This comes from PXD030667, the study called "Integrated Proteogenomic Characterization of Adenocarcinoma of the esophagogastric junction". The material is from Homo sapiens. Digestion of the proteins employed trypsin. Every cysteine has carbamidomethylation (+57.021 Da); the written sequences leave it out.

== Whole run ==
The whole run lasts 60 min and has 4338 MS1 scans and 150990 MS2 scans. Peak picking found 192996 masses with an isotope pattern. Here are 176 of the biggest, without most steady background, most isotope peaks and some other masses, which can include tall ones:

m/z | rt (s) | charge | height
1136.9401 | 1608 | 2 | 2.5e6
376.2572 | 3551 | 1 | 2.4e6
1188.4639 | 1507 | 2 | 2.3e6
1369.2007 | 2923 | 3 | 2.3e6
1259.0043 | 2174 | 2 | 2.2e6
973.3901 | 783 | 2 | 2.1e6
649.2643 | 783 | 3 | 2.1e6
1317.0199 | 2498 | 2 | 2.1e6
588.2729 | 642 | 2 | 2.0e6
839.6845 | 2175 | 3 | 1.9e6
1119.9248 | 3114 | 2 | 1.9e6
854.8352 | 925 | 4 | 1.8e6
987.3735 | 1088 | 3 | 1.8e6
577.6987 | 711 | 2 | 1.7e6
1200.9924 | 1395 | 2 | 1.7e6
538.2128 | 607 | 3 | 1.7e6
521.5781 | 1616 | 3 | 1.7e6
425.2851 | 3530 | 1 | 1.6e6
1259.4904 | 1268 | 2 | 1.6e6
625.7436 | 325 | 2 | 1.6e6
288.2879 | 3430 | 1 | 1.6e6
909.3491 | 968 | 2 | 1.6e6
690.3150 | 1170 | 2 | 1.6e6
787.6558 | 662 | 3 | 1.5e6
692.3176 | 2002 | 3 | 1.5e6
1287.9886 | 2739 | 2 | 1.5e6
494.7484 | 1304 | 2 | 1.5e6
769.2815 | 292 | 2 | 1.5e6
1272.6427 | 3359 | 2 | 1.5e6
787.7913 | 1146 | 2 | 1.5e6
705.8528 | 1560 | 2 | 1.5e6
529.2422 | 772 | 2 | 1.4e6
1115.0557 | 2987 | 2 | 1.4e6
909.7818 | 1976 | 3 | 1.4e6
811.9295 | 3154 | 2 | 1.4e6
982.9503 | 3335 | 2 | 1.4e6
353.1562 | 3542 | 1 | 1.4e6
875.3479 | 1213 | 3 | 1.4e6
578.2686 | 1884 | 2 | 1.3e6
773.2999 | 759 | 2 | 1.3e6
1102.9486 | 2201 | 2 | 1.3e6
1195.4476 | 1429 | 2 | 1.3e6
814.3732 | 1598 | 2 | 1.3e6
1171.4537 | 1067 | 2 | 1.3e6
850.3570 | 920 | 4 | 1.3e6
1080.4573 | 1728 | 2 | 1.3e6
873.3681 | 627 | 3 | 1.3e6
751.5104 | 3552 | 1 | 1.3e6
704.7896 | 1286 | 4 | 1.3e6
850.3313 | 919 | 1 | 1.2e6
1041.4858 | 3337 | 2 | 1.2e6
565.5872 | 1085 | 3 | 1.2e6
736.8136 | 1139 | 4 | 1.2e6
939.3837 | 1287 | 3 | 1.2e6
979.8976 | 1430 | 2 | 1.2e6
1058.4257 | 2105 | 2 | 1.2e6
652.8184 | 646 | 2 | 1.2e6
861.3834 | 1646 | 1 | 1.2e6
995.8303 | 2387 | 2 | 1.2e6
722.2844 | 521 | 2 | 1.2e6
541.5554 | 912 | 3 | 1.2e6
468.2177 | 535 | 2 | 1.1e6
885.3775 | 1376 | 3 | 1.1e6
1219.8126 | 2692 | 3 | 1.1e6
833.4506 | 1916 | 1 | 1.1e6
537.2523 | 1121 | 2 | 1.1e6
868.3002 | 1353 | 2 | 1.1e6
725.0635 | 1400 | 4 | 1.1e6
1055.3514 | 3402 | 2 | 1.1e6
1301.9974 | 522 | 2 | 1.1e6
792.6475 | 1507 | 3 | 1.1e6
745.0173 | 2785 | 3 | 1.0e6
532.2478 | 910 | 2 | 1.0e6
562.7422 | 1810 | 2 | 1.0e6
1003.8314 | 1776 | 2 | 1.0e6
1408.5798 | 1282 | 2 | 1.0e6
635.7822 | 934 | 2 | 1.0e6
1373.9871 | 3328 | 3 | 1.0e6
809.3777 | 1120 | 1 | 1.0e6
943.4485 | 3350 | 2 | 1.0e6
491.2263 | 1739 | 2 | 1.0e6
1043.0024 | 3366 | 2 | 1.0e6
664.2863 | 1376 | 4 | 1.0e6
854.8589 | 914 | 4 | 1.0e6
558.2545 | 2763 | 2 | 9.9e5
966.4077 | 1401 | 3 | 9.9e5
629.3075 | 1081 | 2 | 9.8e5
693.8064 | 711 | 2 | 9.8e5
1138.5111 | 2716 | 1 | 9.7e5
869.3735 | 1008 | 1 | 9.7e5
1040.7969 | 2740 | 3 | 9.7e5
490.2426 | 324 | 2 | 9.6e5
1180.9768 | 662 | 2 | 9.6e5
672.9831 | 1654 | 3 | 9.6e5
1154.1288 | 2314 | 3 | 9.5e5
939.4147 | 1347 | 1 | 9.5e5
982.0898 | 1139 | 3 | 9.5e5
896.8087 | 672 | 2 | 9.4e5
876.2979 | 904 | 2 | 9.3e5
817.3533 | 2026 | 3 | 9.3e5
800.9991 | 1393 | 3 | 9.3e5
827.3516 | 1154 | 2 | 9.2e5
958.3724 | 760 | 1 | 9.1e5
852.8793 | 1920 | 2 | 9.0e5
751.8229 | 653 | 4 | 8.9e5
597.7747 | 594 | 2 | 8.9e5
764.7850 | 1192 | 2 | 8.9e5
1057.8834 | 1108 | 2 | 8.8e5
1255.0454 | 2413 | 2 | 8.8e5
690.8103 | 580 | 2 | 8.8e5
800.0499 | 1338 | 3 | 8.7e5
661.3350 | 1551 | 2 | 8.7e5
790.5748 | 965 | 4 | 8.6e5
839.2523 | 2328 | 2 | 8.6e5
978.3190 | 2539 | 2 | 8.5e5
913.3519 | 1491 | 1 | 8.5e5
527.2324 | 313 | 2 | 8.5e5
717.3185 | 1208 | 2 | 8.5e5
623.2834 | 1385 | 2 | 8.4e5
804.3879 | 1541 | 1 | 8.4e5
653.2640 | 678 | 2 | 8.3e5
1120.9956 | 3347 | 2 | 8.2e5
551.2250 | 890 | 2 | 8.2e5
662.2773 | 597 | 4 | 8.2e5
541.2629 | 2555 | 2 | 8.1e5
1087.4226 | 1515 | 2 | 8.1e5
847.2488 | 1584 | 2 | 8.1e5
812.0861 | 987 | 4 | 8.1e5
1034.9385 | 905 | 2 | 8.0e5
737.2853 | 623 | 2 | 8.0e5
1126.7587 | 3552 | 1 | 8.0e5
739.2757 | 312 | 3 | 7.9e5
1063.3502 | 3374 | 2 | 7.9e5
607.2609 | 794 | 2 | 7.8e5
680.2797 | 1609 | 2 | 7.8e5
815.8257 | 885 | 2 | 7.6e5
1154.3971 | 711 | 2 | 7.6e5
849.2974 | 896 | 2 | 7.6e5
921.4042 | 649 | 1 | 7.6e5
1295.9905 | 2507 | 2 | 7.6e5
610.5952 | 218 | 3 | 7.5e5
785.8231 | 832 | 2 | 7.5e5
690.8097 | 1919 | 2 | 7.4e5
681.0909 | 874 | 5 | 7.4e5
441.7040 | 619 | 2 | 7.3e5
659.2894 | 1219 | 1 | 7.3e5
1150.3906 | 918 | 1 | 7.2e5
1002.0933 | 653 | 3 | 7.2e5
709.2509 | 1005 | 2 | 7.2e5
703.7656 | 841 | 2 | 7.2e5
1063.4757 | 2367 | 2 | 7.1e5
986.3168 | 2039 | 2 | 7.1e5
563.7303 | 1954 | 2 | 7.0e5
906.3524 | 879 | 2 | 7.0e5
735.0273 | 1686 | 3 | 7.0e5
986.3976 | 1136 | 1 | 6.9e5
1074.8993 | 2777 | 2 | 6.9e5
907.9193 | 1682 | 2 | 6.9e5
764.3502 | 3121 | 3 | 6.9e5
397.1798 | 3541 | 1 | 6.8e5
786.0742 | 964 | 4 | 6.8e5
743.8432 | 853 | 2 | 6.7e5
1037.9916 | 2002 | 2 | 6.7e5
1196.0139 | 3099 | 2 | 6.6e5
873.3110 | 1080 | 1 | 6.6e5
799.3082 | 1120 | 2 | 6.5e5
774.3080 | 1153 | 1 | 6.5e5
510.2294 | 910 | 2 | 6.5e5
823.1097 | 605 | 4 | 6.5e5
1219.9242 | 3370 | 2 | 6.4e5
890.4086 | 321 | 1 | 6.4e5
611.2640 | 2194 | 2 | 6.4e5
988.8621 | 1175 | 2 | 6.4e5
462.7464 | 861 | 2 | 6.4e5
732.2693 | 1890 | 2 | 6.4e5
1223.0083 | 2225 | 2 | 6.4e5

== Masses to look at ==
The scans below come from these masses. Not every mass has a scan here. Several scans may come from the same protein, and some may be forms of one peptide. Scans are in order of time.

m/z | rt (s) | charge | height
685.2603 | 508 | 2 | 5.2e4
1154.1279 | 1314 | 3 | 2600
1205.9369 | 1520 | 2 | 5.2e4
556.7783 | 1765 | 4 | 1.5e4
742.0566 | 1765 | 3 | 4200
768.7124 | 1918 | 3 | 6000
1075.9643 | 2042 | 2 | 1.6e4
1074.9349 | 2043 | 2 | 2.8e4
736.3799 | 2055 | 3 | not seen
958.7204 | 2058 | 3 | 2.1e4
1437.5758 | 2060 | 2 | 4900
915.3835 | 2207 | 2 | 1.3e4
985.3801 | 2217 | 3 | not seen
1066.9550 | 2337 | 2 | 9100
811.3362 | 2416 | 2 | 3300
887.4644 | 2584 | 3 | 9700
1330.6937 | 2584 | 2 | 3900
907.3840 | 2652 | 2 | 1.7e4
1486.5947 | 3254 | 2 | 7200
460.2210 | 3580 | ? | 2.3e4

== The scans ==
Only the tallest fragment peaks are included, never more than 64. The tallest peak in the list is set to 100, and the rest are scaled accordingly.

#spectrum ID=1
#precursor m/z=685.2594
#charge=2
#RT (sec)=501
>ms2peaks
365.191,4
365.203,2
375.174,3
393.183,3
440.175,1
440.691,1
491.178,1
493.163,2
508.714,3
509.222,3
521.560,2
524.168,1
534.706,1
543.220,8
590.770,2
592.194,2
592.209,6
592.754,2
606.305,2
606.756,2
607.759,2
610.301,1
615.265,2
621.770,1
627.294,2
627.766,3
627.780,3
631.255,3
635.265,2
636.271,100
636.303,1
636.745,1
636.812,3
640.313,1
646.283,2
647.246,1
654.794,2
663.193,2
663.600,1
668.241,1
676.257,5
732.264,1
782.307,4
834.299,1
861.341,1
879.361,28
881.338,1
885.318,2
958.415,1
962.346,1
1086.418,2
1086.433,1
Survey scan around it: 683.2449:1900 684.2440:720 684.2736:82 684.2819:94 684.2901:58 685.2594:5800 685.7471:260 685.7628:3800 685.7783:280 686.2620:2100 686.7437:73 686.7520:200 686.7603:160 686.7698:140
Likeliest peptide: SVS[+79.9663]HPGSCSSER - very strong, 98%
Protein: Pleckstrin homology domain-containing family A member 3 (PLEKHA3, Q9HB20)
Peak labels: 636.271 prec-H3PO4++, 879.361 y8, 543.220 y10-H3PO4++, 592.209 y10++, 676.257 prec-H2O++, 782.307 y7, 508.714 y9++, 393.183 b4-H3PO4, 592.754 y11-H3PO4++, 732.264 b7, 861.341 y8-H2O

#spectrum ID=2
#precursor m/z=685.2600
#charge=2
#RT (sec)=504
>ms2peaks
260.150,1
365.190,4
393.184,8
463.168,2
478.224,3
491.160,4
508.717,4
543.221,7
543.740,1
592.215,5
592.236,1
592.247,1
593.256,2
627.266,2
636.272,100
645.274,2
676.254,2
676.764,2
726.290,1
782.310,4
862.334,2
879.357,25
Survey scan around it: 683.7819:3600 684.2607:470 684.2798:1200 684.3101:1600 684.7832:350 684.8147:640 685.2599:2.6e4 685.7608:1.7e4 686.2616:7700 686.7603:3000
The same precursor as scan 1 and at about the same time. Recurring here: that scan's y7, y8, y9++ and y10++.
Likeliest peptide: SVS[+79.9663]HPGSCSSER - strong, 90%
Protein: Pleckstrin homology domain-containing family A member 3 (PLEKHA3, Q9HB20)
Peak labels: 636.272 prec-H3PO4++, 879.357 y8, 393.184 b4-H3PO4, 543.221 y10-H3PO4++, 592.215 y10++, 491.160 b4, 508.717 y9++, 782.310 y7, 478.224 y4, 463.168 a4, 676.254 prec-H2O++, 862.334 y8-NH3

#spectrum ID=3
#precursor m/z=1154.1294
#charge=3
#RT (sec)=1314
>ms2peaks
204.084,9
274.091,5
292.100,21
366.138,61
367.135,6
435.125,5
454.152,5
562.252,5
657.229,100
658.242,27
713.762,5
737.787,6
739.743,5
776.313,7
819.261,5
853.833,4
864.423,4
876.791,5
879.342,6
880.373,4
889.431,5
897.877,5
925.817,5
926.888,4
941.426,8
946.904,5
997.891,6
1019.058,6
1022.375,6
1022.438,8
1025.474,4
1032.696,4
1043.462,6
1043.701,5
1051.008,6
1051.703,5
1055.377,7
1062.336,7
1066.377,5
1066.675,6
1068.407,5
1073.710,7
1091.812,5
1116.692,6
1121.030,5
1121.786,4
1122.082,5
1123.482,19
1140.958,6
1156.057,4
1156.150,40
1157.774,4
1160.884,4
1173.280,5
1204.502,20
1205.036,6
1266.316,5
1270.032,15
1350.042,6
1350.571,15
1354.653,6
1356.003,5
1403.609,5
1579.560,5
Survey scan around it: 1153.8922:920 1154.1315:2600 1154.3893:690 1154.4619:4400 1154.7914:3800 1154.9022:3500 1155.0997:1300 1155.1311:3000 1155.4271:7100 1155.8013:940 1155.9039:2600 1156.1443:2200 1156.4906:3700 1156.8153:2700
Likeliest peptide: unassigned

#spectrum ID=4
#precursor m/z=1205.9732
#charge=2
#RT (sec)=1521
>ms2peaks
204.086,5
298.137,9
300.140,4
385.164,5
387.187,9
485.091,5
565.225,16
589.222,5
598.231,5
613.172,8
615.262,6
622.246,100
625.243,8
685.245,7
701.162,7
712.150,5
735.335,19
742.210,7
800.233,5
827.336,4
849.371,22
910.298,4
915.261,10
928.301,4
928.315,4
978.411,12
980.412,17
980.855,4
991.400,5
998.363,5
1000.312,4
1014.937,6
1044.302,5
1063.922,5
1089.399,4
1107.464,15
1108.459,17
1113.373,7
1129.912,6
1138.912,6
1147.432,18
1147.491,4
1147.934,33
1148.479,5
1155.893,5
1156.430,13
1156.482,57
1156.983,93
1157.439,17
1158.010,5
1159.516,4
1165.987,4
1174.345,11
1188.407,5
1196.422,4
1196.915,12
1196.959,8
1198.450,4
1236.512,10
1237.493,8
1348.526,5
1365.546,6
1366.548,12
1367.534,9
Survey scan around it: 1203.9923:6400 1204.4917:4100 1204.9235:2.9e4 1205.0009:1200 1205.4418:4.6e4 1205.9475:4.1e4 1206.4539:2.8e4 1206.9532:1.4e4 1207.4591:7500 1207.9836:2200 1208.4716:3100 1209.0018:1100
Likeliest peptide: no peptide assigned

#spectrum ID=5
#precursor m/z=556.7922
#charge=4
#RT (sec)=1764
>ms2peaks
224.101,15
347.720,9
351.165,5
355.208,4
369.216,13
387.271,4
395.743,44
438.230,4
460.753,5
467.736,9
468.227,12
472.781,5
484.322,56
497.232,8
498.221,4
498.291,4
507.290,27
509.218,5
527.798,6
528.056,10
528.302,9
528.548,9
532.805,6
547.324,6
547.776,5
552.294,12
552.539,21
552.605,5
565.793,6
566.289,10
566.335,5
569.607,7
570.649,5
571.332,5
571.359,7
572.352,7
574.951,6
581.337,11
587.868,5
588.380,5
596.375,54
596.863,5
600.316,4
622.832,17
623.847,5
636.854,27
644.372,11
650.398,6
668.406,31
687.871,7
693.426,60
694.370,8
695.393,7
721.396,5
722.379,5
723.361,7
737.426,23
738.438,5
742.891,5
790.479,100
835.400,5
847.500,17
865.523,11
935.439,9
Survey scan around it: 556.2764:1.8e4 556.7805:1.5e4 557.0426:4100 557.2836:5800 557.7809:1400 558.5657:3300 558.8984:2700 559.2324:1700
Likeliest peptide: QEEKPKPDPVLKS[+79.9663]PSPVLR - very strong, 98%
Protein: Eukaryotic translation initiation factor 4 gamma 3 (EIF4G3, O43432)
Peak labels: 484.322 y4, 668.406 y6, 636.854 y11++, 737.426 y7-H3PO4, 552.539 prec-NH3++++, 622.832 b11-NH3++, 369.216 y7-H3PO4++, 468.227 b8-NH3++, 552.294 prec-H2O++++, 865.523 y8-H3PO4, 566.289 b10-NH3++, 935.439 b8-NH3, 467.736 b8-H2O++, 497.232 b4-H2O, 694.370 y12++, 695.393 b12++, 571.359 y5, 723.361 b6-NH3, 650.398 y6-H2O, 565.793 b10-H2O++, 742.891 y13++, 570.649 y15+++, 587.868 y11-H3PO4++, 835.400 y7, 722.379 b6-H2O, 498.221 b4-NH3, 438.230 int PKPD, 387.271 y3

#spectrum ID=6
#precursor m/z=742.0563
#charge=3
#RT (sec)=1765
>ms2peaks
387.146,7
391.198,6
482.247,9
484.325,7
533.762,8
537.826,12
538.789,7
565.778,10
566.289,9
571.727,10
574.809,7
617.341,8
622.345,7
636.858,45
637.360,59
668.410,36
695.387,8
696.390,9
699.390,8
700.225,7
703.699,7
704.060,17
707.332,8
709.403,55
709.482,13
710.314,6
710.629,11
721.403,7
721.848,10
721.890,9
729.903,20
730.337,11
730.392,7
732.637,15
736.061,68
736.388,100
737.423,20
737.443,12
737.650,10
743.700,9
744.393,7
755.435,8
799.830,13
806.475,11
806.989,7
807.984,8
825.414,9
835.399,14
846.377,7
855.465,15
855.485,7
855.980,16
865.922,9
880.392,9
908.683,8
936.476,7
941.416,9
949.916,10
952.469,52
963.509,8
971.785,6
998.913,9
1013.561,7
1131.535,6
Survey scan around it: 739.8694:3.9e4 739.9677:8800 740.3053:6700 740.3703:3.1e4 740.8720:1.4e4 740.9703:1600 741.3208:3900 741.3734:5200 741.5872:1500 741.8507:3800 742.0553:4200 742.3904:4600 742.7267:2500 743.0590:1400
Same neutral mass as scan 5, at another charge and at about the same time. Shared peaks include that scan's b12++, y4, y6, y7 and y11++.
Likeliest peptide: QEEKPKPDPVLKS[+79.9663]PSPVLR - strong, 90%
Protein: Eukaryotic translation initiation factor 4 gamma 3 (EIF4G3, O43432)
Peak labels: 736.388 prec-NH3+++, 736.061 prec-H2O+++, 637.360 y11++ iso1, 709.403 prec-H3PO4+++, 952.469 b8, 636.858 y11++, 668.410 y6, 729.903 b13-H3PO4++, 737.423 y7-H3PO4, 855.465 y15++, 835.399 y7, 806.475 y15-H3PO4++, 566.289 b10-NH3++, 482.247 y8++, 963.509 y8, 695.387 b12++, 484.325 y4, 538.789 y9++, 622.345 b11-H2O++, 387.146 b3, 574.809 b10++

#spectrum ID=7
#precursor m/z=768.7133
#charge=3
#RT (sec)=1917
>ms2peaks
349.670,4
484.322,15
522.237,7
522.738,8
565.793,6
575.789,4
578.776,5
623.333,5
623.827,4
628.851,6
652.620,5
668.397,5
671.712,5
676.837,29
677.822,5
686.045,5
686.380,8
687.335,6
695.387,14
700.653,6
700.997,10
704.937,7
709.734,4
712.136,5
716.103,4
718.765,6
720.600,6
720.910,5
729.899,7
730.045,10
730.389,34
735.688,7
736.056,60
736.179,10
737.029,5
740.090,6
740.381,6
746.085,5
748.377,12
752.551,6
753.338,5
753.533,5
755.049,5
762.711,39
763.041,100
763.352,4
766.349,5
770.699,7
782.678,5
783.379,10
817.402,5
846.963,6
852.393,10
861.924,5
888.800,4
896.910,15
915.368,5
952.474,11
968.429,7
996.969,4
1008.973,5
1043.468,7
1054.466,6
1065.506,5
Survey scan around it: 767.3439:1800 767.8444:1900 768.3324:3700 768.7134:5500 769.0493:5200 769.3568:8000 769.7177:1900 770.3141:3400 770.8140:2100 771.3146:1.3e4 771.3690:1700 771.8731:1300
Against scan 6, this peptide measures about 79.97 Da heavier. The peaks in common include scan 6's b8, b12++ and y4. Shifted by that mass, divided by the ion's charge: scan 6's y6 to 748.377, y7 to 915.368, y8 to 1043.468, y8++ to 522.237, y9++ to 578.776.
Likeliest peptide: QEEKPKPDPVLKS[+79.9663]PS[+79.9663]PVLR - very strong, 99%
Protein: Eukaryotic translation initiation factor 4 gamma 3 (EIF4G3, O43432)
Peak labels: 763.041 prec-NH3+++, 736.056 prec-H3PO4+++, 762.711 prec-H2O+++, 676.837 y11++, 484.322 y4, 695.387 b12++, 748.377 y6, 952.474 b8, 686.380 b12-H2O++, 522.738 y8++ iso1, 522.237 y8++, 729.899 b13-H3PO4++, 1043.468 y8, 565.793 b10-H2O++, 740.381 b6, 578.776 y9++, 1065.506 b18++, 817.402 y7-H3PO4, 1008.973 b17++, 915.368 y7, 861.924 b15-H3PO4++

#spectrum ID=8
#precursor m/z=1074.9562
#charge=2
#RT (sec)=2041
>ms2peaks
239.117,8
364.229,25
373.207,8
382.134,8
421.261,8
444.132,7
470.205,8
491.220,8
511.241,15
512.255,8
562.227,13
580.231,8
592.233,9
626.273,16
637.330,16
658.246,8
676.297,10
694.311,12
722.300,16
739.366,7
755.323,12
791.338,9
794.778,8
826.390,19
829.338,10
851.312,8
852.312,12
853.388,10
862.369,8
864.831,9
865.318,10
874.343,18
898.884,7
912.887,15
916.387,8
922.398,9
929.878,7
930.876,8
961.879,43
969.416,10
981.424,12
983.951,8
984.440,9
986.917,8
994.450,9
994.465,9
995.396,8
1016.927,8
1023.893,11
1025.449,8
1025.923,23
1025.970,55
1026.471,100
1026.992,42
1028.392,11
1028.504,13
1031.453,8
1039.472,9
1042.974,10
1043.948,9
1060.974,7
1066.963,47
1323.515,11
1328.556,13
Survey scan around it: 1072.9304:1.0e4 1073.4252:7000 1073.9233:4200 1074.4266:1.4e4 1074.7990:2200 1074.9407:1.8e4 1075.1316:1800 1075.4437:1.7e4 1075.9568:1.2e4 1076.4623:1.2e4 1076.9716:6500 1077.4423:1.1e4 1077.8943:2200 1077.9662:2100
Likeliest peptide: IIHGSESM[+15.9949]DS[+79.9663]GISLDNSYK - weak, 50% or IIHGSES[+79.9663]M[+15.9949]DSGISLDNSYK - very weak, 35% or other - very weak, 15%
Localization is not certain.
Protein: Caspase-3 (CASP3, P42574)
Peak labels (top candidate): 1026.471 prec-H3PO4++ iso1, 1025.970 prec-H3PO4++, 961.879 y17++, 364.229 b3, 826.390 y7, 637.330 b6, 626.273 y5, 912.887 y17-H3PO4++, 1323.515 b12, 969.416 y18-H3PO4++, 853.388 b8-H2O, 864.831 y15++, 421.261 b4, 739.366 y6, 929.878 y17-CH4SO++

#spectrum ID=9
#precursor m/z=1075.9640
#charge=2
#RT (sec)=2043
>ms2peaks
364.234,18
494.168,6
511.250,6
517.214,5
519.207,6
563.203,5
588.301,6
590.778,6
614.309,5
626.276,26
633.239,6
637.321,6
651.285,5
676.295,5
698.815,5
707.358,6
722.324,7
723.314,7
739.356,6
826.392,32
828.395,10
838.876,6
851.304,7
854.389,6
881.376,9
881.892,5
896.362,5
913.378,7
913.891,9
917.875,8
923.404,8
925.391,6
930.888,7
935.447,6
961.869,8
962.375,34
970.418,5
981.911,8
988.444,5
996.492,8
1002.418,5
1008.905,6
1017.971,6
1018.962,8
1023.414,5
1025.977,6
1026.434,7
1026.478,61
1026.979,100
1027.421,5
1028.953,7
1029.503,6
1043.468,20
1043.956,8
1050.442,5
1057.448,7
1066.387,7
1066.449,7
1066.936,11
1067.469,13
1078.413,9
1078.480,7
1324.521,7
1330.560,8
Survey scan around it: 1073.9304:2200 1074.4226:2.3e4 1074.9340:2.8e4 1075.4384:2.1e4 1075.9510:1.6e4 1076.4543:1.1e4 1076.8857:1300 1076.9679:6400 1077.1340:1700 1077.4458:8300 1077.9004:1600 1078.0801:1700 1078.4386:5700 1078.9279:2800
Likeliest peptide: IIHGSES[+79.9663]M[+15.9949]DSGISLDNSYK selected as M+2 - weak, 60% or IIHGS[+79.9663]ESM[+15.9949]DSGISLDNSYK selected as M+2 - very weak, 20% or IIHGSESM[+15.9949]DS[+79.9663]GISLDNSYK selected as M+2 - very weak, 15%
Localization is not certain.
Protein: Caspase-3 (CASP3, P42574)
Peak labels (top candidate): 1026.979 prec-H3PO4++ iso2, 1026.478 prec-H3PO4++ iso1, 962.375 y17++ iso1, 826.392 y7, 626.276 y5, 364.234 b3, 996.492 y9, 961.869 y17++, 722.324 y6-NH3, 1066.387 b9, 1066.449 prec-NH3++, 511.250 y4, 590.778 y11-H2O++, 637.321 b6, 739.356 y6, 1025.977 prec-H3PO4++

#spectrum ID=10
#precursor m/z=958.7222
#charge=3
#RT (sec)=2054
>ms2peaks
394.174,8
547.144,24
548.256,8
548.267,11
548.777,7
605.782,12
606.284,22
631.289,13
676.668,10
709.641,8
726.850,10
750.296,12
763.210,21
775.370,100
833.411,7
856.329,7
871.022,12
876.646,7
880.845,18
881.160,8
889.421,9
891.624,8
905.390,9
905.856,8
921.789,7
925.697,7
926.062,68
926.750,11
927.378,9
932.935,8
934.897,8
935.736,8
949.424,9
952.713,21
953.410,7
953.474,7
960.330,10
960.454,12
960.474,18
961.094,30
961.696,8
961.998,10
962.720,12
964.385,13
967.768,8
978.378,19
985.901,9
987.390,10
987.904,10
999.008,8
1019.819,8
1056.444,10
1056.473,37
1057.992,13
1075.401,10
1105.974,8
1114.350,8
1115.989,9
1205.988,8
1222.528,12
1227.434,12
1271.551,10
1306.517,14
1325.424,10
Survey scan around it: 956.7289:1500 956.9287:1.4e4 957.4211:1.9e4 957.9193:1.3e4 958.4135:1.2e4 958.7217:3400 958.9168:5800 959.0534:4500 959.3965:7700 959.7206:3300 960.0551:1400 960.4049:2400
Likeliest peptide: T[+79.9663]YSDTDSCSDIPLEDPDRPVHCSK - weak, 60% or TYS[+79.9663]DTDSCSDIPLEDPDRPVHCSK - very weak, 20% or TY[+79.9663]SDTDSCSDIPLEDPDRPVHCSK - very weak, 5% or other - very weak, 15%
Localization is not certain.
Protein: Pleckstrin homology domain-containing family A member 3 (PLEKHA3, Q9HB20)
Peak labels (top candidate): 775.370 y13++, 926.062 prec-H3PO4+++, 1056.473 y18++, 547.144 b4, 952.713 prec-H2O+++, 763.210 b6, 605.782 y10++, 1227.434 b11-H3PO4, 548.267 y9++, 726.850 y12++, 1325.424 b11, 889.421 y15++, 1114.350 b10-H3PO4, 394.174 y3, 932.935 y16++

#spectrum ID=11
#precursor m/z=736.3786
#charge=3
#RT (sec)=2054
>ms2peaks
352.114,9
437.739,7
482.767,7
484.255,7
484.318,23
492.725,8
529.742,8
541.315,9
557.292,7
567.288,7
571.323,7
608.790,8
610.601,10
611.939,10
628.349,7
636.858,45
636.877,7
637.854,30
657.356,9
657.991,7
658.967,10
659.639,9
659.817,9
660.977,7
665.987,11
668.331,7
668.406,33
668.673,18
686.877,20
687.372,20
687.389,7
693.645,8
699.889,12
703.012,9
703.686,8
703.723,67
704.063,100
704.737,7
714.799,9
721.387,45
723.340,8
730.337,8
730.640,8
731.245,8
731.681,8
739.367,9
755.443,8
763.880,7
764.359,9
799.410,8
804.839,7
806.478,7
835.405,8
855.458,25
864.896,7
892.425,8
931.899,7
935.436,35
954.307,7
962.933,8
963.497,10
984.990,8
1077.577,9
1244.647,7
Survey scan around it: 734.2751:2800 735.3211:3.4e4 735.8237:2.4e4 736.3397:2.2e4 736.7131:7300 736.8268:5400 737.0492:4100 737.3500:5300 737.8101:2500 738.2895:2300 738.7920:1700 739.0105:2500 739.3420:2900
Compared with scan 5, this peptide measures about 17.03 Da lighter. Recurring here: scan 5's y4, y6, y7 and y11++. Shifted by that mass, divided by the ion's charge: that scan's b12++ to 686.877.
Likeliest peptide: [-17.0265]-QEEKPKPDPVLKS[+79.9663]PSPVLR - strong, 90%
Protein: Eukaryotic translation initiation factor 4 gamma 3 (EIF4G3, O43432)
Peak labels: 704.063 prec-H3PO4+++ iso1, 703.723 prec-H3PO4+++, 721.387 b13-H3PO4++, 636.858 y11++, 935.436 b8, 668.406 y6, 855.458 y15++, 484.318 y4, 686.877 b12++, 963.497 y8, 352.114 b3-H2O, 835.405 y7, 806.478 y15-H3PO4++, 557.292 b10-H2O++, 1244.647 b11, 628.349 y11-NH3++

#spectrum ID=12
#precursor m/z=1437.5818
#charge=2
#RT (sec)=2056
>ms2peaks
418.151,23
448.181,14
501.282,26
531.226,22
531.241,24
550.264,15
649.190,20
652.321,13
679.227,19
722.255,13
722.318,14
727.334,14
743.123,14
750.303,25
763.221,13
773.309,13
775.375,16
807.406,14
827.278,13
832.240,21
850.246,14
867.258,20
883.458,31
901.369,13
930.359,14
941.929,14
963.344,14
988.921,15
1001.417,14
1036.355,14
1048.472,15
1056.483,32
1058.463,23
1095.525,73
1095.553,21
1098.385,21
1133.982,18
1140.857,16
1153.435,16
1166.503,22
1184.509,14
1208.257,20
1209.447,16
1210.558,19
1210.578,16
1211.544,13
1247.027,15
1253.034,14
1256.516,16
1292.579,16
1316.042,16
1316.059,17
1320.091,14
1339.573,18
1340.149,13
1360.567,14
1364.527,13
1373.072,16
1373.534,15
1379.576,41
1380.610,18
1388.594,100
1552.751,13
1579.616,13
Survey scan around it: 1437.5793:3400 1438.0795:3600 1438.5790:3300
Likeliest peptide: TYS[+79.9663]DTDSCSDIPLEDPDRPVHCSK - weak, 45% or T[+79.9663]YSDTDSCSDIPLEDPDRPVHCSK - very weak, 20% or TY[+79.9663]SDTDSCSDIPLEDPDRPVHCSK - very weak, 15% or TYSDT[+79.9663]DSCSDIPLEDPDRPVHCSK - very weak, 5%
Localization is not certain.
Protein: Pleckstrin homology domain-containing family A member 3 (PLEKHA3, Q9HB20)
Peak labels (top candidate): 1388.594 prec-H3PO4++, 1095.525 y9, 1056.483 y18++, 883.458 y7, 531.241 y4, 832.240 b7-H2O, 1210.558 y10, 1256.516 y22-H3PO4++, 775.375 y13++, 850.246 b7, 1364.527 b23++, 763.221 b6

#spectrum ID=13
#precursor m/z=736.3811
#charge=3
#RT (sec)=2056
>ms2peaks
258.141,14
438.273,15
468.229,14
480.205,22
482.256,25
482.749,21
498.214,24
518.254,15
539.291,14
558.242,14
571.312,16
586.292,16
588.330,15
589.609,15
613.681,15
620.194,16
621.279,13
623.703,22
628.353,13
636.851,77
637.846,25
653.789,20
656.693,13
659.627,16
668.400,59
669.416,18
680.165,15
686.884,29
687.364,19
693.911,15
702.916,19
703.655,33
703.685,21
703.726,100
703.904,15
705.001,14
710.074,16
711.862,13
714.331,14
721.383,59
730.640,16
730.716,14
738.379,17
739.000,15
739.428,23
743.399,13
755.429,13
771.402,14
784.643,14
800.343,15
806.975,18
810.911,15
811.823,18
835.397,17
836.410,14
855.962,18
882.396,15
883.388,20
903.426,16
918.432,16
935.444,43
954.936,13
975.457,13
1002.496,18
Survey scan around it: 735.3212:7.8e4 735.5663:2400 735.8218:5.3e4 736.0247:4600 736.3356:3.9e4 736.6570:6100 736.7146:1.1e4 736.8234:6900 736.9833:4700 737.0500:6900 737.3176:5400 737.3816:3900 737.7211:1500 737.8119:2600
The same precursor as scan 11 and at about the same time. Shared peaks include that scan's b8, b12++, y6, y7 and y11++.
Likeliest peptide: [-17.0265]-QEEKPKPDPVLKS[+79.9663]PSPVLR - strong, 90%
Protein: Eukaryotic translation initiation factor 4 gamma 3 (EIF4G3, O43432)
Peak labels: 703.726 prec-H3PO4+++, 636.851 y11++, 668.400 y6, 721.383 b13-H3PO4++, 935.444 b8, 686.884 b12++, 482.256 y8++, 498.214 b4, 480.205 b4-H2O, 835.397 y7, 918.432 b8-NH3, 588.330 y10++, 693.911 y13-H3PO4++, 258.141 int EK, 730.716 prec-NH3+++, 468.229 b8++, 628.353 y11-NH3++

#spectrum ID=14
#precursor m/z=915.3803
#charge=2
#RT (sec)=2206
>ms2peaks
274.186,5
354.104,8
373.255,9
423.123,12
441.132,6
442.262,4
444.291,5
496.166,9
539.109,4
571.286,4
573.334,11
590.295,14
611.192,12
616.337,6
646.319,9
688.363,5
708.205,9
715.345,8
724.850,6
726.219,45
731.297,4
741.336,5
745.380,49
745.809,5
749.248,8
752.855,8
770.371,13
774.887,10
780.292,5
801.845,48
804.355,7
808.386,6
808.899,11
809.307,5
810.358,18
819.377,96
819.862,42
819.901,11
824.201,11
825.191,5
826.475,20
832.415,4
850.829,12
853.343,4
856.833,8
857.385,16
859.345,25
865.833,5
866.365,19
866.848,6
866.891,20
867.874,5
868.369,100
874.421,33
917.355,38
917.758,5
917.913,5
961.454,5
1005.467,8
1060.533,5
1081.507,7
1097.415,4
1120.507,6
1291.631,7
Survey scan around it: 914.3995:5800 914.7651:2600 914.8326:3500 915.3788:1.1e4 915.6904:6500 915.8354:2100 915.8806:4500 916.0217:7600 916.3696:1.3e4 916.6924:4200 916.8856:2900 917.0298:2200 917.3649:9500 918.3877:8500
Likeliest peptide: VLTQM[+15.9949]GSPHNPISS[+79.9663]VS[+79.9663] - weak, 55% or VLTQM[+15.9949]GSPHNPIS[+79.9663]S[+79.9663]VS - very weak, 20% or VLTQM[+15.9949]GSPHNPIS[+79.9663]SVS[+79.9663] - very weak, 15%
Localization is not certain.
Protein: Mothers against decapentaplegic homolog 1 (SMAD1, Q15797) (or a close relative)
Peak labels (top candidate): 646.319 b6, 856.833 y15-H2O++, 354.104 y3-H3PO4, 715.345 b7-H2O, 749.248 y6, 1291.631 b12, 1081.507 b10, 441.132 y4-H3PO4, 865.833 y15++, 809.307 y14++, 539.109 y4, 1097.415 y9, 571.286 b5-H2O, 442.262 b4

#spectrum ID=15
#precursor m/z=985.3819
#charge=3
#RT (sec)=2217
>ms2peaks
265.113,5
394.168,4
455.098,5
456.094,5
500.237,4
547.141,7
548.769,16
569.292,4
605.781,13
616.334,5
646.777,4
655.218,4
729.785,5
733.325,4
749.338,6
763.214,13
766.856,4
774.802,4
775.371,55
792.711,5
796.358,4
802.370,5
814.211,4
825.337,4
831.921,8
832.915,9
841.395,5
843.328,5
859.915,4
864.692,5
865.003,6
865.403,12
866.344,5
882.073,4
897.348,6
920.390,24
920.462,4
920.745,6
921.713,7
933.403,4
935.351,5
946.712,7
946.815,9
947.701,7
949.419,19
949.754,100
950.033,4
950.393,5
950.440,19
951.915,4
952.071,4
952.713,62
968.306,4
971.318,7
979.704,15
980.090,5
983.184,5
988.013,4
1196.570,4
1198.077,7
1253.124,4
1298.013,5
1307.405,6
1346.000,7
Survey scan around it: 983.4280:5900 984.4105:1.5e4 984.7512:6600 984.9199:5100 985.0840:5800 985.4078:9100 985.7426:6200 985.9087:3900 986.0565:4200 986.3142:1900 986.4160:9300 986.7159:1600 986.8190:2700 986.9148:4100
Likeliest peptide: T[+79.9663]YSDTDS[+79.9663]CSDIPLEDPDRPVHCSK - very weak, 20% or T[+79.9663]YSDTDSCS[+79.9663]DIPLEDPDRPVHCSK - very weak, 15% or TYS[+79.9663]DTDS[+79.9663]CSDIPLEDPDRPVHCSK - very weak, 10% or TYS[+79.9663]DTDSCS[+79.9663]DIPLEDPDRPVHCSK - very weak, 10% or other - weak, 45%
Localization is not certain.
Protein: Pleckstrin homology domain-containing family A member 3 (PLEKHA3, Q9HB20), if the peptide is right
Peak labels (top candidate): 952.713 prec-H3PO4+++, 775.371 y13++, 979.704 prec-NH3+++, 605.781 y10++, 763.214 b6, 831.921 y14++, 547.141 b4, 1307.405 b11-H3PO4, 766.856 y13-NH3++, 394.168 y3

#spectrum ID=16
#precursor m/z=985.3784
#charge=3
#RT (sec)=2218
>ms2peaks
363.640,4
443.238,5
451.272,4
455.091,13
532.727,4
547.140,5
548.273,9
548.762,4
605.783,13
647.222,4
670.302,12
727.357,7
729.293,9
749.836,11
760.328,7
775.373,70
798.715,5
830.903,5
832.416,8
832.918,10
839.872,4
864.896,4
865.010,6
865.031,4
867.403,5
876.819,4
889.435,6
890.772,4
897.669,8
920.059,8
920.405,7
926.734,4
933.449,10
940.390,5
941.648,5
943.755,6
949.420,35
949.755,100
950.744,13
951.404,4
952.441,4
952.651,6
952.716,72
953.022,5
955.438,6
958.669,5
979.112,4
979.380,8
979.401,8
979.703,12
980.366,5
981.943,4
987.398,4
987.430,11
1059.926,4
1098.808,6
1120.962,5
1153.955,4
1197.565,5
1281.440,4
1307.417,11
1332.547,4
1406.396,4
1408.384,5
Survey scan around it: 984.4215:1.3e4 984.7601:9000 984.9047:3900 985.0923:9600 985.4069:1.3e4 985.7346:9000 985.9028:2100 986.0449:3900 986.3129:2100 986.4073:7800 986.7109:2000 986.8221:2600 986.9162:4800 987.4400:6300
Likeliest peptide: T[+79.9663]YSDTDSCS[+79.9663]DIPLEDPDRPVHCSK - very weak, 25% or T[+79.9663]YSDTDS[+79.9663]CSDIPLEDPDRPVHCSK - very weak, 25% or TYS[+79.9663]DTDS[+79.9663]CSDIPLEDPDRPVHCSK - very weak, 5% or TYS[+79.9663]DTDSCS[+79.9663]DIPLEDPDRPVHCSK - very weak, 5% or other - weak, 40%
Localization is not certain.
Protein: Pleckstrin homology domain-containing family A member 3 (PLEKHA3, Q9HB20), if the peptide is right
Peak labels (top candidate): 952.716 prec-H3PO4+++, 775.373 y13++, 605.783 y10++, 979.703 prec-NH3+++, 670.302 y11++, 1307.417 b11-H3PO4, 548.273 y9++, 979.380 prec-H2O+++, 727.357 y6, 889.435 y15++, 547.140 b4, 1153.955 y19++

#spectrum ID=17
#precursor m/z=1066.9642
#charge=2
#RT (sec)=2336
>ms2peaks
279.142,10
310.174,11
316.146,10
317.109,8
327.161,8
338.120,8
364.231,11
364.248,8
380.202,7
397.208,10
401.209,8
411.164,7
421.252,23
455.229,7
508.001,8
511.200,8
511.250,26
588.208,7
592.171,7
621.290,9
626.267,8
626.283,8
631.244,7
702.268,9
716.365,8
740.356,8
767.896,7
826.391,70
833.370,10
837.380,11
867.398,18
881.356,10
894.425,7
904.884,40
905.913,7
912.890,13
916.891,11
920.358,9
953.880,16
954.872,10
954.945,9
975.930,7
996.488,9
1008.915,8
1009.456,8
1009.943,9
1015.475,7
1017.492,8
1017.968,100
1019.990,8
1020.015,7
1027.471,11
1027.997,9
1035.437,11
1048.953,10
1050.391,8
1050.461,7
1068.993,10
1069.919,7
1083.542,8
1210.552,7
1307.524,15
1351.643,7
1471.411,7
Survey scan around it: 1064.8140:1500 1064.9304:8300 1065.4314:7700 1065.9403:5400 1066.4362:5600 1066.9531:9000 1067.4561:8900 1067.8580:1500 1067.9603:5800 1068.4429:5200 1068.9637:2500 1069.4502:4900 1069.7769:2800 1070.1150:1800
Likeliest peptide: IIHGS[+79.9663]ESMDSGISLDNSYK - weak, 55% or IIHGSES[+79.9663]MDSGISLDNSYK - weak, 40%
Localization is not certain.
Protein: Caspase-3 (CASP3, P42574)
Peak labels (top candidate): 1017.968 prec-H3PO4++, 826.391 y7, 904.884 y17-H3PO4++, 511.250 y4, 421.252 b4, 953.880 y17++, 1307.524 b12, 310.174 y2, 837.380 b8-H3PO4, 364.231 b3, 397.208 y3, 996.488 y9, 626.283 y5, 1083.542 y10, 1050.391 b9, 317.109 int DNS

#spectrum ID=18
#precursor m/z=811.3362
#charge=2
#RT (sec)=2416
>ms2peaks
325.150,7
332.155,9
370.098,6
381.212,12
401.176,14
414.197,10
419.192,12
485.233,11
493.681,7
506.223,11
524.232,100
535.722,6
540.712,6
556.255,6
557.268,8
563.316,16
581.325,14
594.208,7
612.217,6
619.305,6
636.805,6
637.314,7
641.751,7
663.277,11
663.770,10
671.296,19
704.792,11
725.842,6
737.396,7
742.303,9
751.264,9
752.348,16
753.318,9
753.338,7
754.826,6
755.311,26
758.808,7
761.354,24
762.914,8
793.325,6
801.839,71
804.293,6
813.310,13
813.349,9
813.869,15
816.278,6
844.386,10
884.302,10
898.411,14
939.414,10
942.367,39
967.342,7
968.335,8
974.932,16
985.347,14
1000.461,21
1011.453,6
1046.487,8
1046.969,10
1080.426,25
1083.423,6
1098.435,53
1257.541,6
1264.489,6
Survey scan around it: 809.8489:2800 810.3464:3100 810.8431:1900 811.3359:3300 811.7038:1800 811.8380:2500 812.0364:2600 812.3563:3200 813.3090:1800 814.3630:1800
Likeliest peptide: KQS[+79.9663]ESEDTLPSFSS - weak, 50% or KQSES[+79.9663]EDTLPSFSS - weak, 40%
Localization is not certain.
Protein: Pleckstrin homology domain-containing family A member 3 (PLEKHA3, Q9HB20)
Peak labels (top candidate): 524.232 y5, 1098.435 b9, 1080.426 b9-H2O, 1000.461 b9-H3PO4, 671.296 b6-H3PO4, 985.347 b8, 419.192 int PSFS, 506.223 y5-H2O, 884.302 b7, 751.264 b6-H2O, 968.335 b8-NH3, 967.342 b8-H2O, 637.314 y6, 758.808 b13++, 1264.489 b11-H2O, 540.712 b9-H2O++, 619.305 y6-H2O

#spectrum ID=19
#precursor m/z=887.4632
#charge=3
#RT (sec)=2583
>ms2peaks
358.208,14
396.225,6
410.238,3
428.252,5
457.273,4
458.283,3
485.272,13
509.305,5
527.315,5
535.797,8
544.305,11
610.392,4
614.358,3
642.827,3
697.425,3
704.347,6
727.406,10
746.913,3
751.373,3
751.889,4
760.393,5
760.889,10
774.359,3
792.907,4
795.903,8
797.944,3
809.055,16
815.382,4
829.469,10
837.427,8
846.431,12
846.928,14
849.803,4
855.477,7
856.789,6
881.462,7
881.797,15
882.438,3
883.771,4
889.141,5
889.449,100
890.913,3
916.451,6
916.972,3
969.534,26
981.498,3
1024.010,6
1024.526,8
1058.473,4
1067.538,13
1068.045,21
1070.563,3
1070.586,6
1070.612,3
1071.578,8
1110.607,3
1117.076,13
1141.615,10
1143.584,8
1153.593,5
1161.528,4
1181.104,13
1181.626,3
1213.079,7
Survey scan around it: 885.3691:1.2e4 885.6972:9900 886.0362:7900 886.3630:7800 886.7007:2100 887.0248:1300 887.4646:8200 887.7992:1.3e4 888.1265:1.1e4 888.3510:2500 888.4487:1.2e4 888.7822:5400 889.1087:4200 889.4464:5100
Likeliest peptide: LSVGAVSSKPTT[+79.9663]PTIATPQTVSVPNK - weak, 55% or LSVGAVSSKPT[+79.9663]TPTIATPQTVSVPNK - very weak, 15% or LSVGAVSSKPTTPT[+79.9663]IATPQTVSVPNK - very weak, 15%
Localization is not certain.
Protein: Transcription initiation factor TFIID subunit 9B (TAF9B, Q9HBM6)
Peak labels (top candidate): 969.534 y9, 1068.045 y20++ iso1, 881.797 prec-NH3+++, 846.928 b17++ iso1, 358.208 y3, 1067.538 y20++, 485.272 y9++, 1181.104 y23++, 1117.076 y21++, 846.431 b17++, 544.305 y5, 727.406 y7-NH3, 829.469 b9, 1141.615 y11, 795.903 b16++, 837.427 b17-H2O++, 1143.584 b23-NH3++, 535.797 y10++, 881.462 prec-H2O+++, 1070.586 y10, 1024.010 y19++, 916.451 y17++, 428.252 b5, 527.315 b6, 509.305 b6-H2O, 760.393 b15++, 751.889 b15-NH3++, 457.273 y4, 1110.607 b12-H3PO4, 410.238 b5-H2O, 751.373 b15-H2O++, 746.913 b16-H3PO4++, 614.358 b7

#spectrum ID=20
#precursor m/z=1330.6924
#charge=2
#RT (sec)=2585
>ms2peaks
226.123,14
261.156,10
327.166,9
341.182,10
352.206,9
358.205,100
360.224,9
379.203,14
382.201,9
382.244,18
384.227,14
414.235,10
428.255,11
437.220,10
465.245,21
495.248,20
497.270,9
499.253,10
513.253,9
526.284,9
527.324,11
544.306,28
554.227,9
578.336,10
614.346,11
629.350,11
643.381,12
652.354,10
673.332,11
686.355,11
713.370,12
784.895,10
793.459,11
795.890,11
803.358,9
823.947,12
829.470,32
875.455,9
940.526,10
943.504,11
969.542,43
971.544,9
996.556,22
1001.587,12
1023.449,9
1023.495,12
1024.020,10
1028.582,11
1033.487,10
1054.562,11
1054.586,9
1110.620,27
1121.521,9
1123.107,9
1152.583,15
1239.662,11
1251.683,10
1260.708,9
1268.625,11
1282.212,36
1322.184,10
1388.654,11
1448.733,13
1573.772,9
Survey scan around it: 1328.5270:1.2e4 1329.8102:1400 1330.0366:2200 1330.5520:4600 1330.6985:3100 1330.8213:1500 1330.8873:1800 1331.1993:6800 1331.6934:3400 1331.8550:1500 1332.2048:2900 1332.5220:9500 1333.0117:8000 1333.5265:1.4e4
Likeliest peptide: LSVGAVSSKPTTPTIAT[+79.9663]PQTVSVPNK - very weak, 30% or LSVGAVSSKPTT[+79.9663]PTIATPQTVSVPNK - very weak, 30% or LSVGAVSSKPTTPT[+79.9663]IATPQTVSVPNK - very weak, 15% or LSVGAVSSKPT[+79.9663]TPTIATPQTVSVPNK - very weak, 10% or other - very weak, 15%
Localization is not certain.
Protein: Transcription initiation factor TFIID subunit 9B (TAF9B, Q9HBM6)
Peak labels (top candidate): 358.205 y3, 969.542 y9, 829.470 b9, 544.306 y5, 1110.620 b12-H2O, 1152.583 y22++, 643.381 y6, 527.324 b6, 428.255 b5, 614.346 b7, 414.235 int SKPT, 1322.184 prec-NH3++, 261.156 y2, 341.182 y3-NH3, 1024.020 y19++, 327.166 int PQT

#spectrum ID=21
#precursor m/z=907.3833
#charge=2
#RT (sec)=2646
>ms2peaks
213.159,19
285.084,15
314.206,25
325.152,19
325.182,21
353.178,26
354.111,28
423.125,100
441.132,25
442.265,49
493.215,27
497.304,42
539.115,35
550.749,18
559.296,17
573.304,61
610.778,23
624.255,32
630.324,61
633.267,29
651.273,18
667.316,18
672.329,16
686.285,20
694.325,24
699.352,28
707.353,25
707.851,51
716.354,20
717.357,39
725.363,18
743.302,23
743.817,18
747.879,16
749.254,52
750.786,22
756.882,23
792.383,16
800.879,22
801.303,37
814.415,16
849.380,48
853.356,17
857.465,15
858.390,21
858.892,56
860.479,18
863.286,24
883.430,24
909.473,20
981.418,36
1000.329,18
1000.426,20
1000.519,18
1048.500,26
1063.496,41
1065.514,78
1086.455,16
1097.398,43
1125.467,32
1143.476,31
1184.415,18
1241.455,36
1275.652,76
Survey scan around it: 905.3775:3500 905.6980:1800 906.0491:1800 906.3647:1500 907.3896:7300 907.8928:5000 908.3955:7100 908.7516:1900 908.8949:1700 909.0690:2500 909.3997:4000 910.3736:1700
Likeliest peptide: VLTQMGSPHNPIS[+79.9663]S[+79.9663]VS - weak, 60% or VLTQMGSPHNPISS[+79.9663]VS[+79.9663] - very weak, 35% or VLTQMGSPHNPIS[+79.9663]SVS[+79.9663] - very weak, 5%
Localization is not certain.
Protein: Mothers against decapentaplegic homolog 1 (SMAD1, Q15797) (or a close relative)
Peak labels (top candidate): 1065.514 b10, 1275.652 b12, 573.304 b5, 630.324 b6, 749.254 y6, 442.265 b4, 1097.398 y9, 717.357 b7, 801.303 y14++, 1241.455 y11, 539.115 y4, 1143.476 y11-H3PO4, 699.352 b7-H2O, 354.111 y3-H2O, 1048.500 b10-NH3, 314.206 b3, 441.132 y4-H3PO4, 863.286 y7, 750.786 y13++, 858.390 prec-H3PO4++, 213.159 b2, 651.273 y6-H3PO4, 1184.415 y10, 559.296 int PHNPI, 814.415 b8, 1086.455 y10-H3PO4

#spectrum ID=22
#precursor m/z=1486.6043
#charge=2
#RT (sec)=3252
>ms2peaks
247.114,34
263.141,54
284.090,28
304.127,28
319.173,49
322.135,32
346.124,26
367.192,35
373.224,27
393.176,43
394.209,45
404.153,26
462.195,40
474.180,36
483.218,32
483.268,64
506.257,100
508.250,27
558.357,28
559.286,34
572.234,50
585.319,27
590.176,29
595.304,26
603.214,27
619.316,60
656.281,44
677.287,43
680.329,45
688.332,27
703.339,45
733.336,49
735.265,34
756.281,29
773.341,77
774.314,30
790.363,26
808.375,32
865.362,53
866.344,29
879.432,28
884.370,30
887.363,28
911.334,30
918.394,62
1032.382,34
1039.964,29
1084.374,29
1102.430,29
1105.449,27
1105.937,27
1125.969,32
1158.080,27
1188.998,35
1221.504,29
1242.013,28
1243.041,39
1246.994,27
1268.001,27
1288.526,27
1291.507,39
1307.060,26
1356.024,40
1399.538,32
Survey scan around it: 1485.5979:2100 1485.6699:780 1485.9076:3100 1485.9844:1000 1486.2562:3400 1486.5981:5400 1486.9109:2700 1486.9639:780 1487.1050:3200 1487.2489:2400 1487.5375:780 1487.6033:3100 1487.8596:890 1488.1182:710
Likeliest peptide: GYTALSQSPDENLVSLDS[+79.9663]DS[+79.9663]DGELGSR - weak, 50% or GYTALSQSPDENLVS[+79.9663]LDS[+79.9663]DSDGELGSR - very weak, 20% or GYTALSQSPDENLVS[+79.9663]LDSDS[+79.9663]DGELGSR - very weak, 10% or other - very weak, 20%
Localization is not certain.
Protein: Protein FAM219B (FAM219B, Q5XKK7)
Peak labels (top candidate): 506.257 b5, 733.336 y7, 319.173 y3, 703.339 b7-H2O, 393.176 b4, 808.375 b8, 322.135 b3, 1399.538 y13-H3PO4, 1084.374 y10-H3PO4, 304.127 b3-H2O, 790.363 b8-H2O

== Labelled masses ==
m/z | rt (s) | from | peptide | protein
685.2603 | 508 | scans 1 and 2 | SVS[+79.9663]HPGSCSSER | PLEKHA3
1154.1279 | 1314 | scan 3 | no label | -
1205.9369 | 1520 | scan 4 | no label | -
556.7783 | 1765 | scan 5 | QEEKPKPDPVLKS[+79.9663]PSPVLR | EIF4G3
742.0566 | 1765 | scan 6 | QEEKPKPDPVLKS[+79.9663]PSPVLR | EIF4G3
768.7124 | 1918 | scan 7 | QEEKPKPDPVLKS[+79.9663]PS[+79.9663]PVLR | EIF4G3
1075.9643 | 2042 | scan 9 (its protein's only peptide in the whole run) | IIHGSES[+79.9663]M[+15.9949]DSGISLDNSYK selected as M+2 (site uncertain) | CASP3 (rests on one peptide)
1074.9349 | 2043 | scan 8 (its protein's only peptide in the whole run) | IIHGSESM[+15.9949]DS[+79.9663]GISLDNSYK (site uncertain) | CASP3 (rests on one peptide)
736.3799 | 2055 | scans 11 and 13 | [-17.0265]-QEEKPKPDPVLKS[+79.9663]PSPVLR | EIF4G3
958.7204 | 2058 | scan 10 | T[+79.9663]YSDTDSCSDIPLEDPDRPVHCSK (site uncertain) | PLEKHA3
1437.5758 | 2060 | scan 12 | TYS[+79.9663]DTDSCSDIPLEDPDRPVHCSK (site uncertain) | PLEKHA3
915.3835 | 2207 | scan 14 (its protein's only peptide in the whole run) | VLTQM[+15.9949]GSPHNPISS[+79.9663]VS[+79.9663] (site uncertain) | SMAD1 (or a close relative) (rests on one peptide)
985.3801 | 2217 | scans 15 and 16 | T[+79.9663]YSDTDSCS[+79.9663]DIPLEDPDRPVHCSK (only a guess) | PLEKHA3, if the peptide is right
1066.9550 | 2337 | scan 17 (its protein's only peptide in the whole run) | IIHGS[+79.9663]ESMDSGISLDNSYK (site uncertain) | CASP3 (rests on one peptide)
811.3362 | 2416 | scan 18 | KQS[+79.9663]ESEDTLPSFSS (site uncertain) | PLEKHA3
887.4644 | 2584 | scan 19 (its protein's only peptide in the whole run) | LSVGAVSSKPTT[+79.9663]PTIATPQTVSVPNK (site uncertain) | TAF9B (rests on one peptide)
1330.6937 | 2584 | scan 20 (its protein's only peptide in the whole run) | LSVGAVSSKPTTPTIAT[+79.9663]PQTVSVPNK (site uncertain) | TAF9B (rests on one peptide)
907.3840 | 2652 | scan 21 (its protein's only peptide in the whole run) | VLTQMGSPHNPIS[+79.9663]S[+79.9663]VS (site uncertain) | SMAD1 (or a close relative) (rests on one peptide)
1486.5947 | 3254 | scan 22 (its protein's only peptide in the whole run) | GYTALSQSPDENLVSLDS[+79.9663]DS[+79.9663]DGELGSR (site uncertain) | FAM219B (rests on one peptide)
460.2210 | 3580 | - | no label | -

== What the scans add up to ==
- Scans 1, 2, 10, 12 and 18: 3 peptides of Pleckstrin homology domain-containing family A member 3 (PLEKHA3, Q9HB20). These scans cover residues 209-220, 242-265 and 287-300 of its 300 residues. Scans 15 and 16 may belong here too.